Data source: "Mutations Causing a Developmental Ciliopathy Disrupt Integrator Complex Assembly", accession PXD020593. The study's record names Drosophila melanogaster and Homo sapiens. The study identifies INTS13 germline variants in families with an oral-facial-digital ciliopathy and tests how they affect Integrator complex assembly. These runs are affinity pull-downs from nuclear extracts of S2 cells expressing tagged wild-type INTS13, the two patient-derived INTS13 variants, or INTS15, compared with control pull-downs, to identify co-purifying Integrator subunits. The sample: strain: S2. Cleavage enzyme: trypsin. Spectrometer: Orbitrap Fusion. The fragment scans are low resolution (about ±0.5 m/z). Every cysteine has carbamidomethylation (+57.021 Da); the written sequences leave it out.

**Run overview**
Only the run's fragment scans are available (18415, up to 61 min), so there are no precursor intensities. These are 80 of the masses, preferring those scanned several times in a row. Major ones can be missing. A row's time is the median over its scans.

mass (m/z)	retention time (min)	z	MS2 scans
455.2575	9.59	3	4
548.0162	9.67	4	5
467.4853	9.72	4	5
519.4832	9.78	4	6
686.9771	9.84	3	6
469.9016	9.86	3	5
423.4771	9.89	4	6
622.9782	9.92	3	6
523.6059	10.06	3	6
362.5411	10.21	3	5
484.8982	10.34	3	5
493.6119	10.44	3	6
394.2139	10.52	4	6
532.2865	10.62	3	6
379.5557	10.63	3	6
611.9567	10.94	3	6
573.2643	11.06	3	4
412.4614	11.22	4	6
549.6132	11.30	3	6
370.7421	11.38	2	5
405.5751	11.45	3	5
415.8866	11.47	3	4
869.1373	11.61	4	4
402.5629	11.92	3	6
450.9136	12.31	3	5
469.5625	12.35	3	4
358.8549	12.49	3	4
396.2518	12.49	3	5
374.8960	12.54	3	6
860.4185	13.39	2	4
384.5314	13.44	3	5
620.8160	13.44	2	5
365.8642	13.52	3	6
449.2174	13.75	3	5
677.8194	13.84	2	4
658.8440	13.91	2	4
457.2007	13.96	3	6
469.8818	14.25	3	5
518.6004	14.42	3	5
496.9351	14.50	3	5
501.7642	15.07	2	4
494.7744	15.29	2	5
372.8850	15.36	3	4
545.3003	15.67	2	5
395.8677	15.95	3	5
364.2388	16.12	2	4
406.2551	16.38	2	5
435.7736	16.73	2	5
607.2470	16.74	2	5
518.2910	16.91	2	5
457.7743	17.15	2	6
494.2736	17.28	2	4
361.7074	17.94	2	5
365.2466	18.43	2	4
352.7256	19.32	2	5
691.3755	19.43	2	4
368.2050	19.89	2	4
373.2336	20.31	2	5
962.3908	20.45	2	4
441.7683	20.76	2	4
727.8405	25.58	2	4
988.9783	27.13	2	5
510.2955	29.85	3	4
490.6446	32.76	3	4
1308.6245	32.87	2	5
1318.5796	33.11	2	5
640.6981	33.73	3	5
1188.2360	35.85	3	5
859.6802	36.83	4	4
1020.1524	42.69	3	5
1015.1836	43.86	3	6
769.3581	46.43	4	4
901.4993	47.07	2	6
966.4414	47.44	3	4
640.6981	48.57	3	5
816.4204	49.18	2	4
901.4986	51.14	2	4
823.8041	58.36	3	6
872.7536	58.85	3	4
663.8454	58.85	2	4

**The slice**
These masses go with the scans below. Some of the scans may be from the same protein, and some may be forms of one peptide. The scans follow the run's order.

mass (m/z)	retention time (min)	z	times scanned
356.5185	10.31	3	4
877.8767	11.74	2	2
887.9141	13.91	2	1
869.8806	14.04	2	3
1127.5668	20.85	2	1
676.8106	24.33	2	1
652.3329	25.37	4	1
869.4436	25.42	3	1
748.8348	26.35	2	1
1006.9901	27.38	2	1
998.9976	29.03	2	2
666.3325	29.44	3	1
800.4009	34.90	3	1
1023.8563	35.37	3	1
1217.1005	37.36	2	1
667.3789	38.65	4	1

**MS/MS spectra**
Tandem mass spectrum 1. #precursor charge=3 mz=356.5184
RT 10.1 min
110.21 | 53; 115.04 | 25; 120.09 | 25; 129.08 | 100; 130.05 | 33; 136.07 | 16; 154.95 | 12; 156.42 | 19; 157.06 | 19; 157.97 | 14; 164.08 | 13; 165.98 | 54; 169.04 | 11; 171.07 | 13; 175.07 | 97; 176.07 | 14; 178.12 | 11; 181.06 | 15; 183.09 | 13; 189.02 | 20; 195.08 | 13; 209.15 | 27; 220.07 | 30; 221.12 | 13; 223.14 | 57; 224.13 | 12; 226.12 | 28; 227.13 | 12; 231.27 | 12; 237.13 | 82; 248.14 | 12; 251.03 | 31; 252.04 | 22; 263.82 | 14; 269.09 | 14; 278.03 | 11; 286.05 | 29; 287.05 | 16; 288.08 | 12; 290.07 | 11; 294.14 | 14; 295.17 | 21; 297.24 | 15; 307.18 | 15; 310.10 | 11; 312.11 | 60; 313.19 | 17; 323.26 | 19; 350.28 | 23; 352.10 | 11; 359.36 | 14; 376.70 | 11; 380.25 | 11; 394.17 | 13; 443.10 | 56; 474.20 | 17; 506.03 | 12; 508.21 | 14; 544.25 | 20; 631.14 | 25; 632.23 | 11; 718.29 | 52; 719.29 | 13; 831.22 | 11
Likeliest peptide: VHISSTMHR, probability 99%
Explained peaks: 175.07: y1, 312.11: y2, 443.10: y3, 544.25: y4, 718.29: y6, 237.13: b2, 294.14: y2-H2O, 157.06: y1-H2O or y2++, 110.21: imm. H, 719.29: y6 M+1

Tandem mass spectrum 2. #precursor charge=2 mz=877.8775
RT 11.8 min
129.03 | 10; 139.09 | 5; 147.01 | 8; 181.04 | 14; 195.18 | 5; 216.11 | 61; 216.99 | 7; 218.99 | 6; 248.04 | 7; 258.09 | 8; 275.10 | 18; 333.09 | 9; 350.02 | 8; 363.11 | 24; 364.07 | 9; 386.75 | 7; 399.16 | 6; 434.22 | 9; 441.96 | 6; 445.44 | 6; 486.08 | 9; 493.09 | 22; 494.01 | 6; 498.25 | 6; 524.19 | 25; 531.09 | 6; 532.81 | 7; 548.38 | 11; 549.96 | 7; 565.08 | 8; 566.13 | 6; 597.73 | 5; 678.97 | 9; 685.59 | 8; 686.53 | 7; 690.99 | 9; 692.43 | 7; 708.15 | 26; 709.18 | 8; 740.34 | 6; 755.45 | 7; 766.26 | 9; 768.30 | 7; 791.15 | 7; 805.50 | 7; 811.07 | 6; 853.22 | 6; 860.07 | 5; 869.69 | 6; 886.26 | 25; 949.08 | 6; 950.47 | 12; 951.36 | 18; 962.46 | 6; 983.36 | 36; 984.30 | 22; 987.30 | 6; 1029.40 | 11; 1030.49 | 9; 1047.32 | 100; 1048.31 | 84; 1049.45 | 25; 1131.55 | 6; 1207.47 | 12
Likeliest peptide: SQFANCPPSSEQM[+15.9949]QK, probability 99%
Explained peaks: 147.01: y1, 275.10: y2, 766.26: y6, 853.22: y7, 950.47: y8, 1047.32: y9, 524.19: y9++, 1207.47: y10, 216.11: b2, 363.11: b3, 434.22: b4, 548.38: b5, 708.15: b6, 129.03: y1-H2O, 258.09: y2-NH3, 1029.40: y9-H2O, 531.09: b5-NH3, 709.18: b6 M+1, 1030.49: y9-H2O M+1, 1048.31: y9 M+1

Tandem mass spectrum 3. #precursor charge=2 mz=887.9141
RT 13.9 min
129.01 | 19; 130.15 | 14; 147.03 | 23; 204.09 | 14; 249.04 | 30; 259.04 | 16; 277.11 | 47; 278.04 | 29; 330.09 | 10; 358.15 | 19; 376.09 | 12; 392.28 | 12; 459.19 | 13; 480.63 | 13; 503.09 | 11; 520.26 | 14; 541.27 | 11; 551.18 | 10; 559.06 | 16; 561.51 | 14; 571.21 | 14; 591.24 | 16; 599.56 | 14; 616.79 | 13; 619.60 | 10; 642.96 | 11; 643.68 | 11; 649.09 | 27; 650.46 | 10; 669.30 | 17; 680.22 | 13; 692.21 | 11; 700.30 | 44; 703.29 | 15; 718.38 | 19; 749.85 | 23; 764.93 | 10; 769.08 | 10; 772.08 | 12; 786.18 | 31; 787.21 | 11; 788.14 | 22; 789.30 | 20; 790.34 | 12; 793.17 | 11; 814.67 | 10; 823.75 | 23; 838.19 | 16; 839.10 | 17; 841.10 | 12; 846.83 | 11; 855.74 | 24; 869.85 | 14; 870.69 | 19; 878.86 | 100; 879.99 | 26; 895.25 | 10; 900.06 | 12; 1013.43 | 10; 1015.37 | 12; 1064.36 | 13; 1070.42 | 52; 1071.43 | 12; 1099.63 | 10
Likeliest peptide: EFVNSQGLNHEQNMK, probability 99%
Explained peaks: 147.03: y1, 392.28: y3, 520.26: y4, 649.09: y5, 786.18: y6, 1013.43: y8, 1070.42: y9, 700.30: y12++, 277.11: b2, 376.09: b3, 129.01: y1-H2O, 503.09: y4-NH3, 259.04: b2-H2O, 358.15: b3-H2O, 559.06: b5-H2O, 249.04: a2, 878.86: prec-H2O++, 787.21: y6 M+1, 1071.43: y9 M+1

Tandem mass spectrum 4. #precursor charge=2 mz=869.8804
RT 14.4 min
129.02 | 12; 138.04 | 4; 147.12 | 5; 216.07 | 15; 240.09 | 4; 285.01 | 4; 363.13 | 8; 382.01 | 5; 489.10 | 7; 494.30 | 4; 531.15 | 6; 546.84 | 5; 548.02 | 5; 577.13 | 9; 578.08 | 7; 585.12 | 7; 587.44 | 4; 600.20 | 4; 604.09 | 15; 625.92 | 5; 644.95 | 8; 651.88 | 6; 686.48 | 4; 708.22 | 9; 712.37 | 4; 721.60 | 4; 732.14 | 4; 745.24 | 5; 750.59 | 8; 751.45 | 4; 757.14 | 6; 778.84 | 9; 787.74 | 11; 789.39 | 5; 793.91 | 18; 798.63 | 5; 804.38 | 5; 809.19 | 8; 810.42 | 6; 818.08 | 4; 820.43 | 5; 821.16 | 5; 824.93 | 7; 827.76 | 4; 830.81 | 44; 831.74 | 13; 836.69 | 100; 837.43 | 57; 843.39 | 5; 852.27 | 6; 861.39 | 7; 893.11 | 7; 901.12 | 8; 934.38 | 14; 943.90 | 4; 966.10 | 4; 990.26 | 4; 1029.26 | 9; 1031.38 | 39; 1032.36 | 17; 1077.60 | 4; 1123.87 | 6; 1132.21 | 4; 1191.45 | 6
Compared with scan 2, this peptide measures about 15.99 Da lighter. Recurring here: that scan's b2, b3, b6 and y1. Moved by the same mass: that scan's y7 to 837.43, y8 to 934.38, y9 to 1031.38, y10 to 1191.45.
Likeliest peptide: SQFANCPPSSEQMQK, probability 99%
Explained peaks: 147.12: y1, 837.43: y7, 934.38: y8, 1031.38: y9, 1191.45: y10, 216.07: b2, 363.13: b3, 708.22: b6, 129.02: y1-H2O, 531.15: b5-NH3, 1032.36: y9 M+1

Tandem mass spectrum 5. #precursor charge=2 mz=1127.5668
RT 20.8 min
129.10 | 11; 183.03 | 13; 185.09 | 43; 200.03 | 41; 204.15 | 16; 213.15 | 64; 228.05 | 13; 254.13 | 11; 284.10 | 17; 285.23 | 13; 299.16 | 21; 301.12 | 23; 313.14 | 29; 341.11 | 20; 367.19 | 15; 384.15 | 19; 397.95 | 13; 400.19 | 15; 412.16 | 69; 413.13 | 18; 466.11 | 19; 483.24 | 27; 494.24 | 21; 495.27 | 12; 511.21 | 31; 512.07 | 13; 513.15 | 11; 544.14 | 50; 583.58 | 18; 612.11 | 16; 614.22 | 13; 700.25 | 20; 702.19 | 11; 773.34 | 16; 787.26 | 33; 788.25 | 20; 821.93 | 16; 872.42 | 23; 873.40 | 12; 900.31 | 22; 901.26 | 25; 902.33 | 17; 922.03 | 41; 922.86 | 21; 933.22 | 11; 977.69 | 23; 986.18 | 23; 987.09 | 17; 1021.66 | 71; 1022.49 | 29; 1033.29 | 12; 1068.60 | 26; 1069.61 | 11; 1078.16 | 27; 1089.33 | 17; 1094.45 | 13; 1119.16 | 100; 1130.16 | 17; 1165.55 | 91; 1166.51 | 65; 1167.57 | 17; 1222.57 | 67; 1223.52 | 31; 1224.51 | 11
Likeliest peptide: VLAQVTCEMGPPALSRPNEGK, probability 99%
Explained peaks: 204.15: y2, 544.14: y5, 700.25: y6, 787.26: y7, 900.31: y8, 1068.60: y10, 1165.55: y11, 1222.57: y12, 821.93: y15++, 872.42: y16++, 922.03: y17++, 1021.66: y19++, 1078.16: y20++, 213.15: b2, 284.10: b3, 412.16: b4, 511.21: b5, 901.26: b8, 1089.33: b10, 129.10: y1-H2O, 494.24: b5-NH3, 185.09: a2, 384.15: a4, 483.24: a5, 413.13: b4 M+1, 512.07: b5 M+1, 788.25: y7 M+1, 902.33: b8 M+1, 1069.61: y10 M+1, 1166.51: y11 M+1, 1223.52: y12 M+1

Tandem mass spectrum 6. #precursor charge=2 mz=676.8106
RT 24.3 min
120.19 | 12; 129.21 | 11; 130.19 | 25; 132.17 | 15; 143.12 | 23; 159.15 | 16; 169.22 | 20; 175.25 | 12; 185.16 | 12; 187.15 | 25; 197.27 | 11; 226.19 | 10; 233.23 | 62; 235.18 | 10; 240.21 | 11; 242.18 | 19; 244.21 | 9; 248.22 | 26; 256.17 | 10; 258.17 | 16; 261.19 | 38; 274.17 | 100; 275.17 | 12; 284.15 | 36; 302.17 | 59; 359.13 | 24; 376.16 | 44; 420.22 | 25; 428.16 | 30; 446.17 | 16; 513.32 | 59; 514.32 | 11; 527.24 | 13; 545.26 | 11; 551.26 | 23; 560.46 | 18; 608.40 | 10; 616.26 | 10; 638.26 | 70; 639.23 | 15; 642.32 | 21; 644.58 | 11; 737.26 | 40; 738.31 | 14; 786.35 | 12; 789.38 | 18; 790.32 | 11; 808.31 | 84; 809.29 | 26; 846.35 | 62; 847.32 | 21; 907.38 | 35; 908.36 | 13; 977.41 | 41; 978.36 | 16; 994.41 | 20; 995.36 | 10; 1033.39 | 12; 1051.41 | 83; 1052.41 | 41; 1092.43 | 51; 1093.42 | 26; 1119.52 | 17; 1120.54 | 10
Likeliest peptide: DWGSVAVSMGDTK, probability 99%
Explained peaks: 248.22: y2, 420.22: y4, 551.26: y5, 638.26: y6, 737.26: y7, 808.31: y8, 907.38: y9, 994.41: y10, 1051.41: y11, 302.17: b2, 359.13: b3, 446.17: b4, 545.26: b5, 616.26: b6, 284.15: b2-H2O, 428.16: b4-H2O, 527.24: b5-H2O, 274.17: a2, 159.15: imm. W, 639.23: y6 M+1, 738.31: y7 M+1, 809.29: y8 M+1, 908.36: y9 M+1, 995.36: y10 M+1, 1052.41: y11 M+1

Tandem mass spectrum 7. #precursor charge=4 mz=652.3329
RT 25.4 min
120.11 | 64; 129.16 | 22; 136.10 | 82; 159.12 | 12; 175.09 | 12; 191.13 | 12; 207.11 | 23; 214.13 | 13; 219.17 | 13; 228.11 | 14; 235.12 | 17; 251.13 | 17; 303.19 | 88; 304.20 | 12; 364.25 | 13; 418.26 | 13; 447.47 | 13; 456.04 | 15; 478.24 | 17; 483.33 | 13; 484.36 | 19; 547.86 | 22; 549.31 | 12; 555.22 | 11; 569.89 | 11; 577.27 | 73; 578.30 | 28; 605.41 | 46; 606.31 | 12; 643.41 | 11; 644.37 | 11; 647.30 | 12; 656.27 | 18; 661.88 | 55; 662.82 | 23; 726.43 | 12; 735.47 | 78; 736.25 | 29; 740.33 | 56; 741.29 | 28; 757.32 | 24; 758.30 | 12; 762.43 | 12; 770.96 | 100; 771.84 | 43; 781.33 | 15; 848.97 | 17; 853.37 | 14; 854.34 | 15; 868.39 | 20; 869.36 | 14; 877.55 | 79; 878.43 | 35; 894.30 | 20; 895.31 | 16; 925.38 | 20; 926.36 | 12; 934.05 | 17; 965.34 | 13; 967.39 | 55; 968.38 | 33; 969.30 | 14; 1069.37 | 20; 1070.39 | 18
Likeliest peptide: IHLNVYLGGVAFLDEAHTTHDQR, probability 99%
Explained peaks: 175.09: y1, 303.19: y2, 555.22: y4, 656.27: y5, 757.32: y6, 894.30: y7, 965.34: y8, 483.33: y8++, 605.41: y10++, 661.88: y11++, 735.47: y12++, 770.96: y13++, 848.97: y15++, 877.55: y16++, 934.05: y17++, 251.13: b2, 364.25: b3, 478.24: b4, 577.27: b5, 740.33: b6, 853.37: b7, 967.39: b9, 484.36: b9++, 726.43: y12-H2O++, 549.31: a5, 120.11: imm. F, 136.10: imm. Y, 578.30: b5 M+1, 741.29: b6 M+1, 758.30: y6 M+1, 968.38: b9 M+1

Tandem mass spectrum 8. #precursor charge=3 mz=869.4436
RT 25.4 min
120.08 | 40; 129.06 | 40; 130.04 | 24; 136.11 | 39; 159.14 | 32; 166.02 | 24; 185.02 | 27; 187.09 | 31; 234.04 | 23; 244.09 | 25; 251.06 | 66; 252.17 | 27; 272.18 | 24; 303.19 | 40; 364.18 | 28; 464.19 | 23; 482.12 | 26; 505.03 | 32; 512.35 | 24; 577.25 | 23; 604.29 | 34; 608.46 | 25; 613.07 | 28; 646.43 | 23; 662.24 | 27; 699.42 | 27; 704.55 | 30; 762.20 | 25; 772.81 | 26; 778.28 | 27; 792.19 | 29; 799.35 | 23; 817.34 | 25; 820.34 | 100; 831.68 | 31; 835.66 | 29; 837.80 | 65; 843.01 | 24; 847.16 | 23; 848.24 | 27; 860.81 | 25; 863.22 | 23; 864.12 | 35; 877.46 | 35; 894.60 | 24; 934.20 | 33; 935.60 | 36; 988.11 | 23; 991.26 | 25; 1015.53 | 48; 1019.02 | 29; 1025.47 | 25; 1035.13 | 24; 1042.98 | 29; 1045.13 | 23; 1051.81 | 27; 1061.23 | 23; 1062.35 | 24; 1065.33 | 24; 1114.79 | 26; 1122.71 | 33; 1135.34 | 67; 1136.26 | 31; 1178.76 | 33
Same neutral mass as scan 7, in a different charge state and at about the same time. Shared peaks include scan 7's b2, b3, b5, y2, y7, y11++, y16++ and y17++.
Likeliest peptide: IHLNVYLGGVAFLDEAHTTHDQR, probability 99%
Explained peaks: 303.19: y2, 894.60: y7, 662.24: y11++, 820.34: y14++, 877.46: y16++, 934.20: y17++, 1015.53: y18++, 1065.33: y19++, 1178.76: y21++, 251.06: b2, 364.18: b3, 577.25: b5, 699.42: b13++, 120.08: imm. F, 136.11: imm. Y

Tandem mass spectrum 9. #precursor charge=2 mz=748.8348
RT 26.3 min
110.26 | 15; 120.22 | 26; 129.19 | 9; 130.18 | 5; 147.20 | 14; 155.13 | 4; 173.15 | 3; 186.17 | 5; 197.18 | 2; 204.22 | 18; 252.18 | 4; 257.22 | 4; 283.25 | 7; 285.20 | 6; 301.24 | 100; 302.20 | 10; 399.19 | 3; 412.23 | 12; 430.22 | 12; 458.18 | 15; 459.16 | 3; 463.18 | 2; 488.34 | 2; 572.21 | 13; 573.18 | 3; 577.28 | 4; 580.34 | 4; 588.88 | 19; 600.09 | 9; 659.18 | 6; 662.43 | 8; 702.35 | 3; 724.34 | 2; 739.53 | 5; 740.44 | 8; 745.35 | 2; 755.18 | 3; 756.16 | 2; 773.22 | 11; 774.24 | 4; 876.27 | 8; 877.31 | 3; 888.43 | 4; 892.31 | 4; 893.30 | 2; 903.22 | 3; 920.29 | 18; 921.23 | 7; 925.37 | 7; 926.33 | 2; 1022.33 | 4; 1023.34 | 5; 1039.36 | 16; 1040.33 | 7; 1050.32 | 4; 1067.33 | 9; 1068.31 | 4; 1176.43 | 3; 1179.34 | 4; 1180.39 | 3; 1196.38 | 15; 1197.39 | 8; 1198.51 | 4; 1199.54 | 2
Likeliest peptide: [+42.0106]-MFHNSNFFEPGK, probability 99%
Explained peaks: 147.20: y1, 204.22: y2, 301.24: y3, 577.28: y5, 724.34: y6, 925.37: y8, 463.18: y8++, 1039.36: y9, 1176.43: y10, 588.88: y10++, 662.43: y11++, 458.18: b3, 572.21: b4, 659.18: b5, 773.22: b6, 920.29: b7, 1067.33: b8, 1196.38: b9, 129.19: y1-H2O, 186.17: y2-H2O, 283.25: y3-H2O, 412.23: y4-H2O, 1022.33: y9-NH3, 755.18: b6-H2O, 903.22: b7-NH3, 1050.32: b8-NH3, 1179.34: b9-NH3, 745.35: a6, 892.31: a7, 430.22: y4 or a3, 110.26: imm. H, 120.22: imm. F, 459.16: b3 M+1, 573.18: b4 M+1, 774.24: b6 M+1, 921.23: b7 M+1, 926.33: y8 M+1, 1040.33: y9 M+1, 1068.31: b8 M+1, 1180.39: b9-NH3 M+1, 1197.39: b9 M+1

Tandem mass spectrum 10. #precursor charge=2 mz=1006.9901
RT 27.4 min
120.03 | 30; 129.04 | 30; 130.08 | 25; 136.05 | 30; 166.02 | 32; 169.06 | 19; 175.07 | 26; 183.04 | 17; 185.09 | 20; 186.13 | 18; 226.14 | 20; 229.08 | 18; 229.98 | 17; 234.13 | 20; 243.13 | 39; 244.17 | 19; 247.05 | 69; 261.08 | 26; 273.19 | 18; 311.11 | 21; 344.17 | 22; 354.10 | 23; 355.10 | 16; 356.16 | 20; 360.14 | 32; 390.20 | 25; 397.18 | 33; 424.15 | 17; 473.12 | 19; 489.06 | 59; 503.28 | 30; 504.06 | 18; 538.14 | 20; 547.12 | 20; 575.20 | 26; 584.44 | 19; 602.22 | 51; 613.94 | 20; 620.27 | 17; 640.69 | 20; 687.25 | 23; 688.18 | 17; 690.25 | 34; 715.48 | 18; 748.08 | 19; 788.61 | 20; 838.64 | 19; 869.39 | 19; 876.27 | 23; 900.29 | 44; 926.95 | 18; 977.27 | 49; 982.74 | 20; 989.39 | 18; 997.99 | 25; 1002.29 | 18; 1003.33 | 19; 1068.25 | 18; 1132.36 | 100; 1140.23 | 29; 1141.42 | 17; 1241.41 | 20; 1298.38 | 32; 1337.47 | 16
Likeliest peptide: VM[+15.9949]IELLGTYTADNACVAR, probability 99%
Explained peaks: 175.07: y1, 690.25: y6, 876.27: y8, 977.27: y9, 1140.23: y10, 1241.41: y11, 1298.38: y12, 247.05: b2, 360.14: b3, 489.06: b4, 602.22: b5, 715.48: b6, 687.25: a6, 229.08: b2-H2O or y2-NH3, 997.99: prec-H2O++, 136.05: imm. Y, 1141.42: y10 M+1

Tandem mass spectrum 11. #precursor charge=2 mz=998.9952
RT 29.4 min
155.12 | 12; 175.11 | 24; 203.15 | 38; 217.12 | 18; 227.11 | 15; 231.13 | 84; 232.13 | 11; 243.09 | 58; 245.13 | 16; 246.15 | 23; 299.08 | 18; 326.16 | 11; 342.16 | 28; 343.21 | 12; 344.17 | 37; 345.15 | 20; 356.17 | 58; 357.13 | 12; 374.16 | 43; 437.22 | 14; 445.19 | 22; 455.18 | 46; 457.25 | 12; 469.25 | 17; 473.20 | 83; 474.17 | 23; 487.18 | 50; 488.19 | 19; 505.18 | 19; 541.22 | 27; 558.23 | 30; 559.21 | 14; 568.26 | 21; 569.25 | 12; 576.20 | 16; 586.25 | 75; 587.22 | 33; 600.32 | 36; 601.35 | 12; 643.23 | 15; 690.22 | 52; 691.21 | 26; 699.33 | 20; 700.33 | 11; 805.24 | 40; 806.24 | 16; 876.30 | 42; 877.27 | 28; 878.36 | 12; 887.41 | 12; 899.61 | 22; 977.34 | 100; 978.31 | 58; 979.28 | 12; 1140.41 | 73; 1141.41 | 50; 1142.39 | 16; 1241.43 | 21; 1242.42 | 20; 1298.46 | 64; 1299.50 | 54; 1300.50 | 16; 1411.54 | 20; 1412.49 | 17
Against scan 10, the neutral mass is about 15.99 Da lighter. Shared peaks include scan 10's y1, y6, y8, y9, y10, y11 and y12. Shifted by that mass: that scan's b2 to 231.13, b3 to 344.17, b4 to 473.20, b5 to 586.25, b6 to 699.33.
Likeliest peptide: VMIELLGTYTADNACVAR, probability 99%
Explained peaks: 175.11: y1, 246.15: y2, 345.15: y3, 505.18: y4, 576.20: y5, 690.22: y6, 805.24: y7, 876.30: y8, 977.34: y9, 1140.41: y10, 1241.43: y11, 1298.46: y12, 1411.54: y13, 231.13: b2, 344.17: b3, 473.20: b4, 586.25: b5, 699.33: b6, 487.18: y4-H2O, 326.16: b3-H2O, 455.18: b4-H2O, 568.26: b5-H2O, 203.15: a2, 445.19: a4, 558.23: a5 or y5-H2O, 474.17: b4 M+1, 488.19: y4-H2O M+1, 587.22: b5 M+1, 691.21: y6 M+1, 700.33: b6 M+1, 806.24: y7 M+1, 877.27: y8 M+1, 978.31: y9 M+1, 1141.41: y10 M+1, 1242.42: y11 M+1, 1299.50: y12 M+1, 1412.49: y13 M+1

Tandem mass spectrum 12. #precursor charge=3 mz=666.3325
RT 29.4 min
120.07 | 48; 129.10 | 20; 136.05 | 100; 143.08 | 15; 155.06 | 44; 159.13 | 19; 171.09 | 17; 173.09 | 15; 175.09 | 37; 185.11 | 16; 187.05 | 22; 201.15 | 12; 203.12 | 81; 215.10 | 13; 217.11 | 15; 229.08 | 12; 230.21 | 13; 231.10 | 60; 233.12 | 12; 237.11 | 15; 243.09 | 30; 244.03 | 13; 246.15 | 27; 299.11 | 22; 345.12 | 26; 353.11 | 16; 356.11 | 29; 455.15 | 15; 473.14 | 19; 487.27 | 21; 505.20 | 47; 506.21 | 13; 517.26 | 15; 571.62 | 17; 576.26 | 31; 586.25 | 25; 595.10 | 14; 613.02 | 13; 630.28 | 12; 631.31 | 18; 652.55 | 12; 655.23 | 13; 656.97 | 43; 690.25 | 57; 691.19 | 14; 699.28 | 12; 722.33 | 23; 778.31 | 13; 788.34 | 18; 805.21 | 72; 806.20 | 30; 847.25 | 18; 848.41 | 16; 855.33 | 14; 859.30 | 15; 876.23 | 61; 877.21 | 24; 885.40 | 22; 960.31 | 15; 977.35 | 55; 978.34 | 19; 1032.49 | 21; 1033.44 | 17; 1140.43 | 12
The same neutral mass as scan 11, in a different charge state and at about the same time. Recurring here: scan 11's y2, y3, y4, y5, y6, y7, y9 and y10.
Likeliest peptide: VMIELLGTYTADNACVAR, probability 99%
Explained peaks: 175.09: y1, 246.15: y2, 345.12: y3, 505.20: y4, 576.26: y5, 690.25: y6, 805.21: y7, 977.35: y9, 1140.43: y10, 231.10: b2, 473.14: b4, 586.25: b5, 699.28: b6, 229.08: y2-NH3, 859.30: y8-NH3, 960.31: y9-NH3, 455.15: b4-H2O, 203.12: a2, 876.23: y8 or b16++, 136.05: imm. Y, 506.21: y4 M+1, 691.19: y6 M+1, 806.20: y7 M+1, 978.34: y9 M+1

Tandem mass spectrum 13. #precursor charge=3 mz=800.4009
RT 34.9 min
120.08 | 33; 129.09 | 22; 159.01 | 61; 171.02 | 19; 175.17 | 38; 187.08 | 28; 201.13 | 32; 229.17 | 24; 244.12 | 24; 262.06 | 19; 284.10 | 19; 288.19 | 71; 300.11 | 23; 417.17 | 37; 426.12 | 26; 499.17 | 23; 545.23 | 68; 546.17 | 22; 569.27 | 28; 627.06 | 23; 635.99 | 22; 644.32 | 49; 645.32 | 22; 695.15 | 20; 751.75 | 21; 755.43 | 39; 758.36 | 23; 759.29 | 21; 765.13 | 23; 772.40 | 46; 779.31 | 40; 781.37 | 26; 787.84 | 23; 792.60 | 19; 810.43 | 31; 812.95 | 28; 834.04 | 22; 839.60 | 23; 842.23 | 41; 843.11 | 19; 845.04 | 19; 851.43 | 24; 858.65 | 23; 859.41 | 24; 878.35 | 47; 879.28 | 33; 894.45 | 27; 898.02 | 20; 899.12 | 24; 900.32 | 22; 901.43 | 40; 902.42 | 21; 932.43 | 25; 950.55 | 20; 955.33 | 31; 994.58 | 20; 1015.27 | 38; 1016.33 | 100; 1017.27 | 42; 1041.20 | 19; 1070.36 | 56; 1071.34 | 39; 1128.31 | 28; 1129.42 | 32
Likeliest peptide: [+42.0106]-MTSHPVFIDLSLDEQVQELR, probability 99%
Explained peaks: 175.17: y1, 288.19: y2, 417.17: y3, 545.23: y4, 644.32: y5, 772.40: y6, 901.43: y7, 1016.33: y8, 1129.42: y9, 779.31: y13++, 499.17: b4, 695.15: b6, 842.23: b7, 955.33: b8, 1070.36: b9, 635.99: b11++, 878.35: b15++, 120.08: imm. F, 546.17: y4 M+1, 645.32: y5 M+1, 843.11: b7 M+1, 1017.27: y8 M+1, 1071.34: b9 M+1

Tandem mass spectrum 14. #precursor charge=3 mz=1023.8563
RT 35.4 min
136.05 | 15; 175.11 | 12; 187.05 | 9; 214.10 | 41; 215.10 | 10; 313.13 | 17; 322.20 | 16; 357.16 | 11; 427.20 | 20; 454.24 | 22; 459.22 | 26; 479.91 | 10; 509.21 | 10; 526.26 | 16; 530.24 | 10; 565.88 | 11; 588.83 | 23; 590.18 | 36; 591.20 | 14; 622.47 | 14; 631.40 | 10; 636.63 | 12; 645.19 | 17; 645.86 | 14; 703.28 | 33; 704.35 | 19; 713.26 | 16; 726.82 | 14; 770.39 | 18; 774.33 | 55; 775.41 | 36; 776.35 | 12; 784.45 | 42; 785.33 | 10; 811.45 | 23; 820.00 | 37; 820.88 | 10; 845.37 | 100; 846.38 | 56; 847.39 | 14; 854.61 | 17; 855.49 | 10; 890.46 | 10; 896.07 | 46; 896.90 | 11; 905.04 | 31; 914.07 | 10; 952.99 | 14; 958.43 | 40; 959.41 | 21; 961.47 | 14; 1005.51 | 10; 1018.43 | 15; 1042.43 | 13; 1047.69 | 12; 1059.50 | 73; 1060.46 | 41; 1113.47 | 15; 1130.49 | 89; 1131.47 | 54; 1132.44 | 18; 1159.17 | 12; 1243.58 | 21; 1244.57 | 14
Likeliest peptide: VNVNVLNHDGNLYDASTIATLAALMHFR, probability 99%
Explained peaks: 175.11: y1, 322.20: y2, 459.22: y3, 590.18: y4, 703.28: y5, 774.33: y6, 845.37: y7, 958.43: y8, 479.91: y8++, 1059.50: y9, 530.24: y9++, 1130.49: y10, 565.88: y10++, 1243.58: y11, 622.47: y11++, 1159.17: y21++, 952.99: y26+++, 214.10: b2, 313.13: b3, 427.20: b4, 526.26: b5, 890.46: b8, 1005.51: b9, 588.83: b11++, 645.19: b12++, 726.82: b13++, 784.45: b14++, 820.00: b15++, 914.07: b17++, 1042.43: y9-NH3, 509.21: b5-NH3, 905.04: b17-H2O++, 961.47: b18-H2O++, 1047.69: b20-H2O++, 1113.47: y10-NH3 or b21++, 136.05: imm. Y, 591.20: y4 M+1, 704.35: y5 M+1, 775.41: y6 M+1, 846.38: y7 M+1, 959.41: y8 M+1, 1060.46: y9 M+1, 1131.47: y10 M+1, 1244.57: y11 M+1

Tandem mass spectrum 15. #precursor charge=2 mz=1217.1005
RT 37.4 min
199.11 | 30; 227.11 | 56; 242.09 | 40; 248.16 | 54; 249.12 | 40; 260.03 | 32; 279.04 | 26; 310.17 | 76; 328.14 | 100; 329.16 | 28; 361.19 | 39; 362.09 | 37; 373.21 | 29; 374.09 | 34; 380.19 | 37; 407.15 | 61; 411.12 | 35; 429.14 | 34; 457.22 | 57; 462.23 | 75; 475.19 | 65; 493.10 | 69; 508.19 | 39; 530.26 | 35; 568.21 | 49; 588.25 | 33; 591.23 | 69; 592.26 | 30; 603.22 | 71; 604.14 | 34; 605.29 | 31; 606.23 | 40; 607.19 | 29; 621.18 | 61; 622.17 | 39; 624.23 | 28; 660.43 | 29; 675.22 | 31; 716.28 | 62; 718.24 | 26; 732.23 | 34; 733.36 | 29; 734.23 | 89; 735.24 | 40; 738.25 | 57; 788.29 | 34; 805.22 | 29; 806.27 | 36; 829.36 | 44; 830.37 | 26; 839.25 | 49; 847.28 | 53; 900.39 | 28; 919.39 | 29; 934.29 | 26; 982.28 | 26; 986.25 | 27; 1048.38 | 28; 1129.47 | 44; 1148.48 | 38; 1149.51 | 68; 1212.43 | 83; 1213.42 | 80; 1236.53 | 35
Likeliest peptide: LLTFMQLAESSPEM[+15.9949]TFETLTK, probability 99%
Explained peaks: 248.16: y2, 361.19: y3, 462.23: y4, 591.23: y5, 738.25: y6, 839.25: y7, 986.25: y8, 1212.43: y10, 227.11: b2, 328.14: b3, 475.19: b4, 606.23: b5, 734.23: b6, 847.28: b7, 310.17: b3-H2O, 457.22: b4-H2O, 588.25: b5-H2O, 716.28: b6-H2O, 829.36: b7-H2O, 900.39: b8-H2O, 199.11: a2, 592.26: y5 M+1, 735.24: b6 M+1, 1213.42: y10 M+1

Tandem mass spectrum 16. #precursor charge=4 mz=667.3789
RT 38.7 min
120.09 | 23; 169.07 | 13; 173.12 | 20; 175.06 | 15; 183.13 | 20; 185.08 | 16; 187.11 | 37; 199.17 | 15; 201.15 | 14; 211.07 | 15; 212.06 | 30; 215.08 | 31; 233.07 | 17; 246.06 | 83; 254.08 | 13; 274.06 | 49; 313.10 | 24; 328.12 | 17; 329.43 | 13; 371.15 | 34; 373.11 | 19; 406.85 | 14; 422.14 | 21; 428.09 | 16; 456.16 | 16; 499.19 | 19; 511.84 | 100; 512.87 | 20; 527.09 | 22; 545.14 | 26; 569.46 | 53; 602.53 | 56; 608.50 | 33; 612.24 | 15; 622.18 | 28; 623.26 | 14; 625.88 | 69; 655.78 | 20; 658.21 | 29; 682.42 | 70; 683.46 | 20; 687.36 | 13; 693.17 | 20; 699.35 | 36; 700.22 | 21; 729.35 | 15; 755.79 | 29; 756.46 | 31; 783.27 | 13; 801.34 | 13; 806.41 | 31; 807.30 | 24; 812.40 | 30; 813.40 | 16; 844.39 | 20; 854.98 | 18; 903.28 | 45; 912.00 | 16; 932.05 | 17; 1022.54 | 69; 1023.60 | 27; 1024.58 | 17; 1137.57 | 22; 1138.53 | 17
Likeliest peptide: CIVTALADPNTFLLDPLLSLKPVR, probability 99%
Explained peaks: 175.06: y1, 371.15: y3, 499.19: y4, 612.24: y5, 699.35: y6, 812.40: y7, 406.85: y7++, 1022.54: y9, 511.84: y9++, 1137.57: y10, 569.46: y10++, 625.88: y11++, 682.42: y12++, 755.79: y13++, 806.41: y14++, 912.00: y16++, 608.50: y16+++, 373.11: b3, 187.11: b3++, 545.14: b5, 658.21: b6, 729.35: b7, 844.39: b8, 456.16: b4-H2O, 527.09: b5-H2O, 246.06: a2, 274.06: y2 or b2, 120.09: imm. F, 700.22: y6 M+1, 813.40: y7 M+1, 1023.60: y9 M+1, 1138.53: y10 M+1

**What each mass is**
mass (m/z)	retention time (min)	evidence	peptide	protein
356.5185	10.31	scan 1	VHISSTMHR	eIF3m
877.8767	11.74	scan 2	SQFANCPPSSEQM[+15.9949]QK	eIF3m
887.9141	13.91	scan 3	EFVNSQGLNHEQNMK	eIF3m
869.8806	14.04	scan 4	SQFANCPPSSEQMQK	eIF3m
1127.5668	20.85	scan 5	VLAQVTCEMGPPALSRPNEGK	Rrp45
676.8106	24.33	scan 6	DWGSVAVSMGDTK	Rrp45
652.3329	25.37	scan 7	IHLNVYLGGVAFLDEAHTTHDQR	Rrp45
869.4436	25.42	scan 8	IHLNVYLGGVAFLDEAHTTHDQR	Rrp45
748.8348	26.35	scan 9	[+42.0106]-MFHNSNFFEPGK	Rrp45
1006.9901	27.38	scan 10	VM[+15.9949]IELLGTYTADNACVAR	eIF3m
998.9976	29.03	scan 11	VMIELLGTYTADNACVAR	eIF3m
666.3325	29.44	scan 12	VMIELLGTYTADNACVAR	eIF3m
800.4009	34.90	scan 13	[+42.0106]-MTSHPVFIDLSLDEQVQELR	eIF3m
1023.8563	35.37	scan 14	VNVNVLNHDGNLYDASTIATLAALMHFR	Rrp45
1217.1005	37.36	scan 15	LLTFMQLAESSPEM[+15.9949]TFETLTK	eIF3m
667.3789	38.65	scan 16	CIVTALADPNTFLLDPLLSLKPVR	eIF3m

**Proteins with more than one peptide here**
- Scans 1, 2, 3, 4, 10, 11, 12, 13, 15 and 16: 7 peptides of Eukaryotic translation initiation factor 3 subunit M (eIF3m, Q7JVI3). These scans cover residues 1-20, 151-165, 185-202, 208-231, 262-276, 280-300 and 333-341 of its 387 residues.
- Scans 5, 6, 7, 8, 9 and 14: 5 peptides of Exosome complex component RRP45 (Rrp45, Q8T4A9). These scans cover residues 1-12, 48-104 and 140-167 of its 412 residues.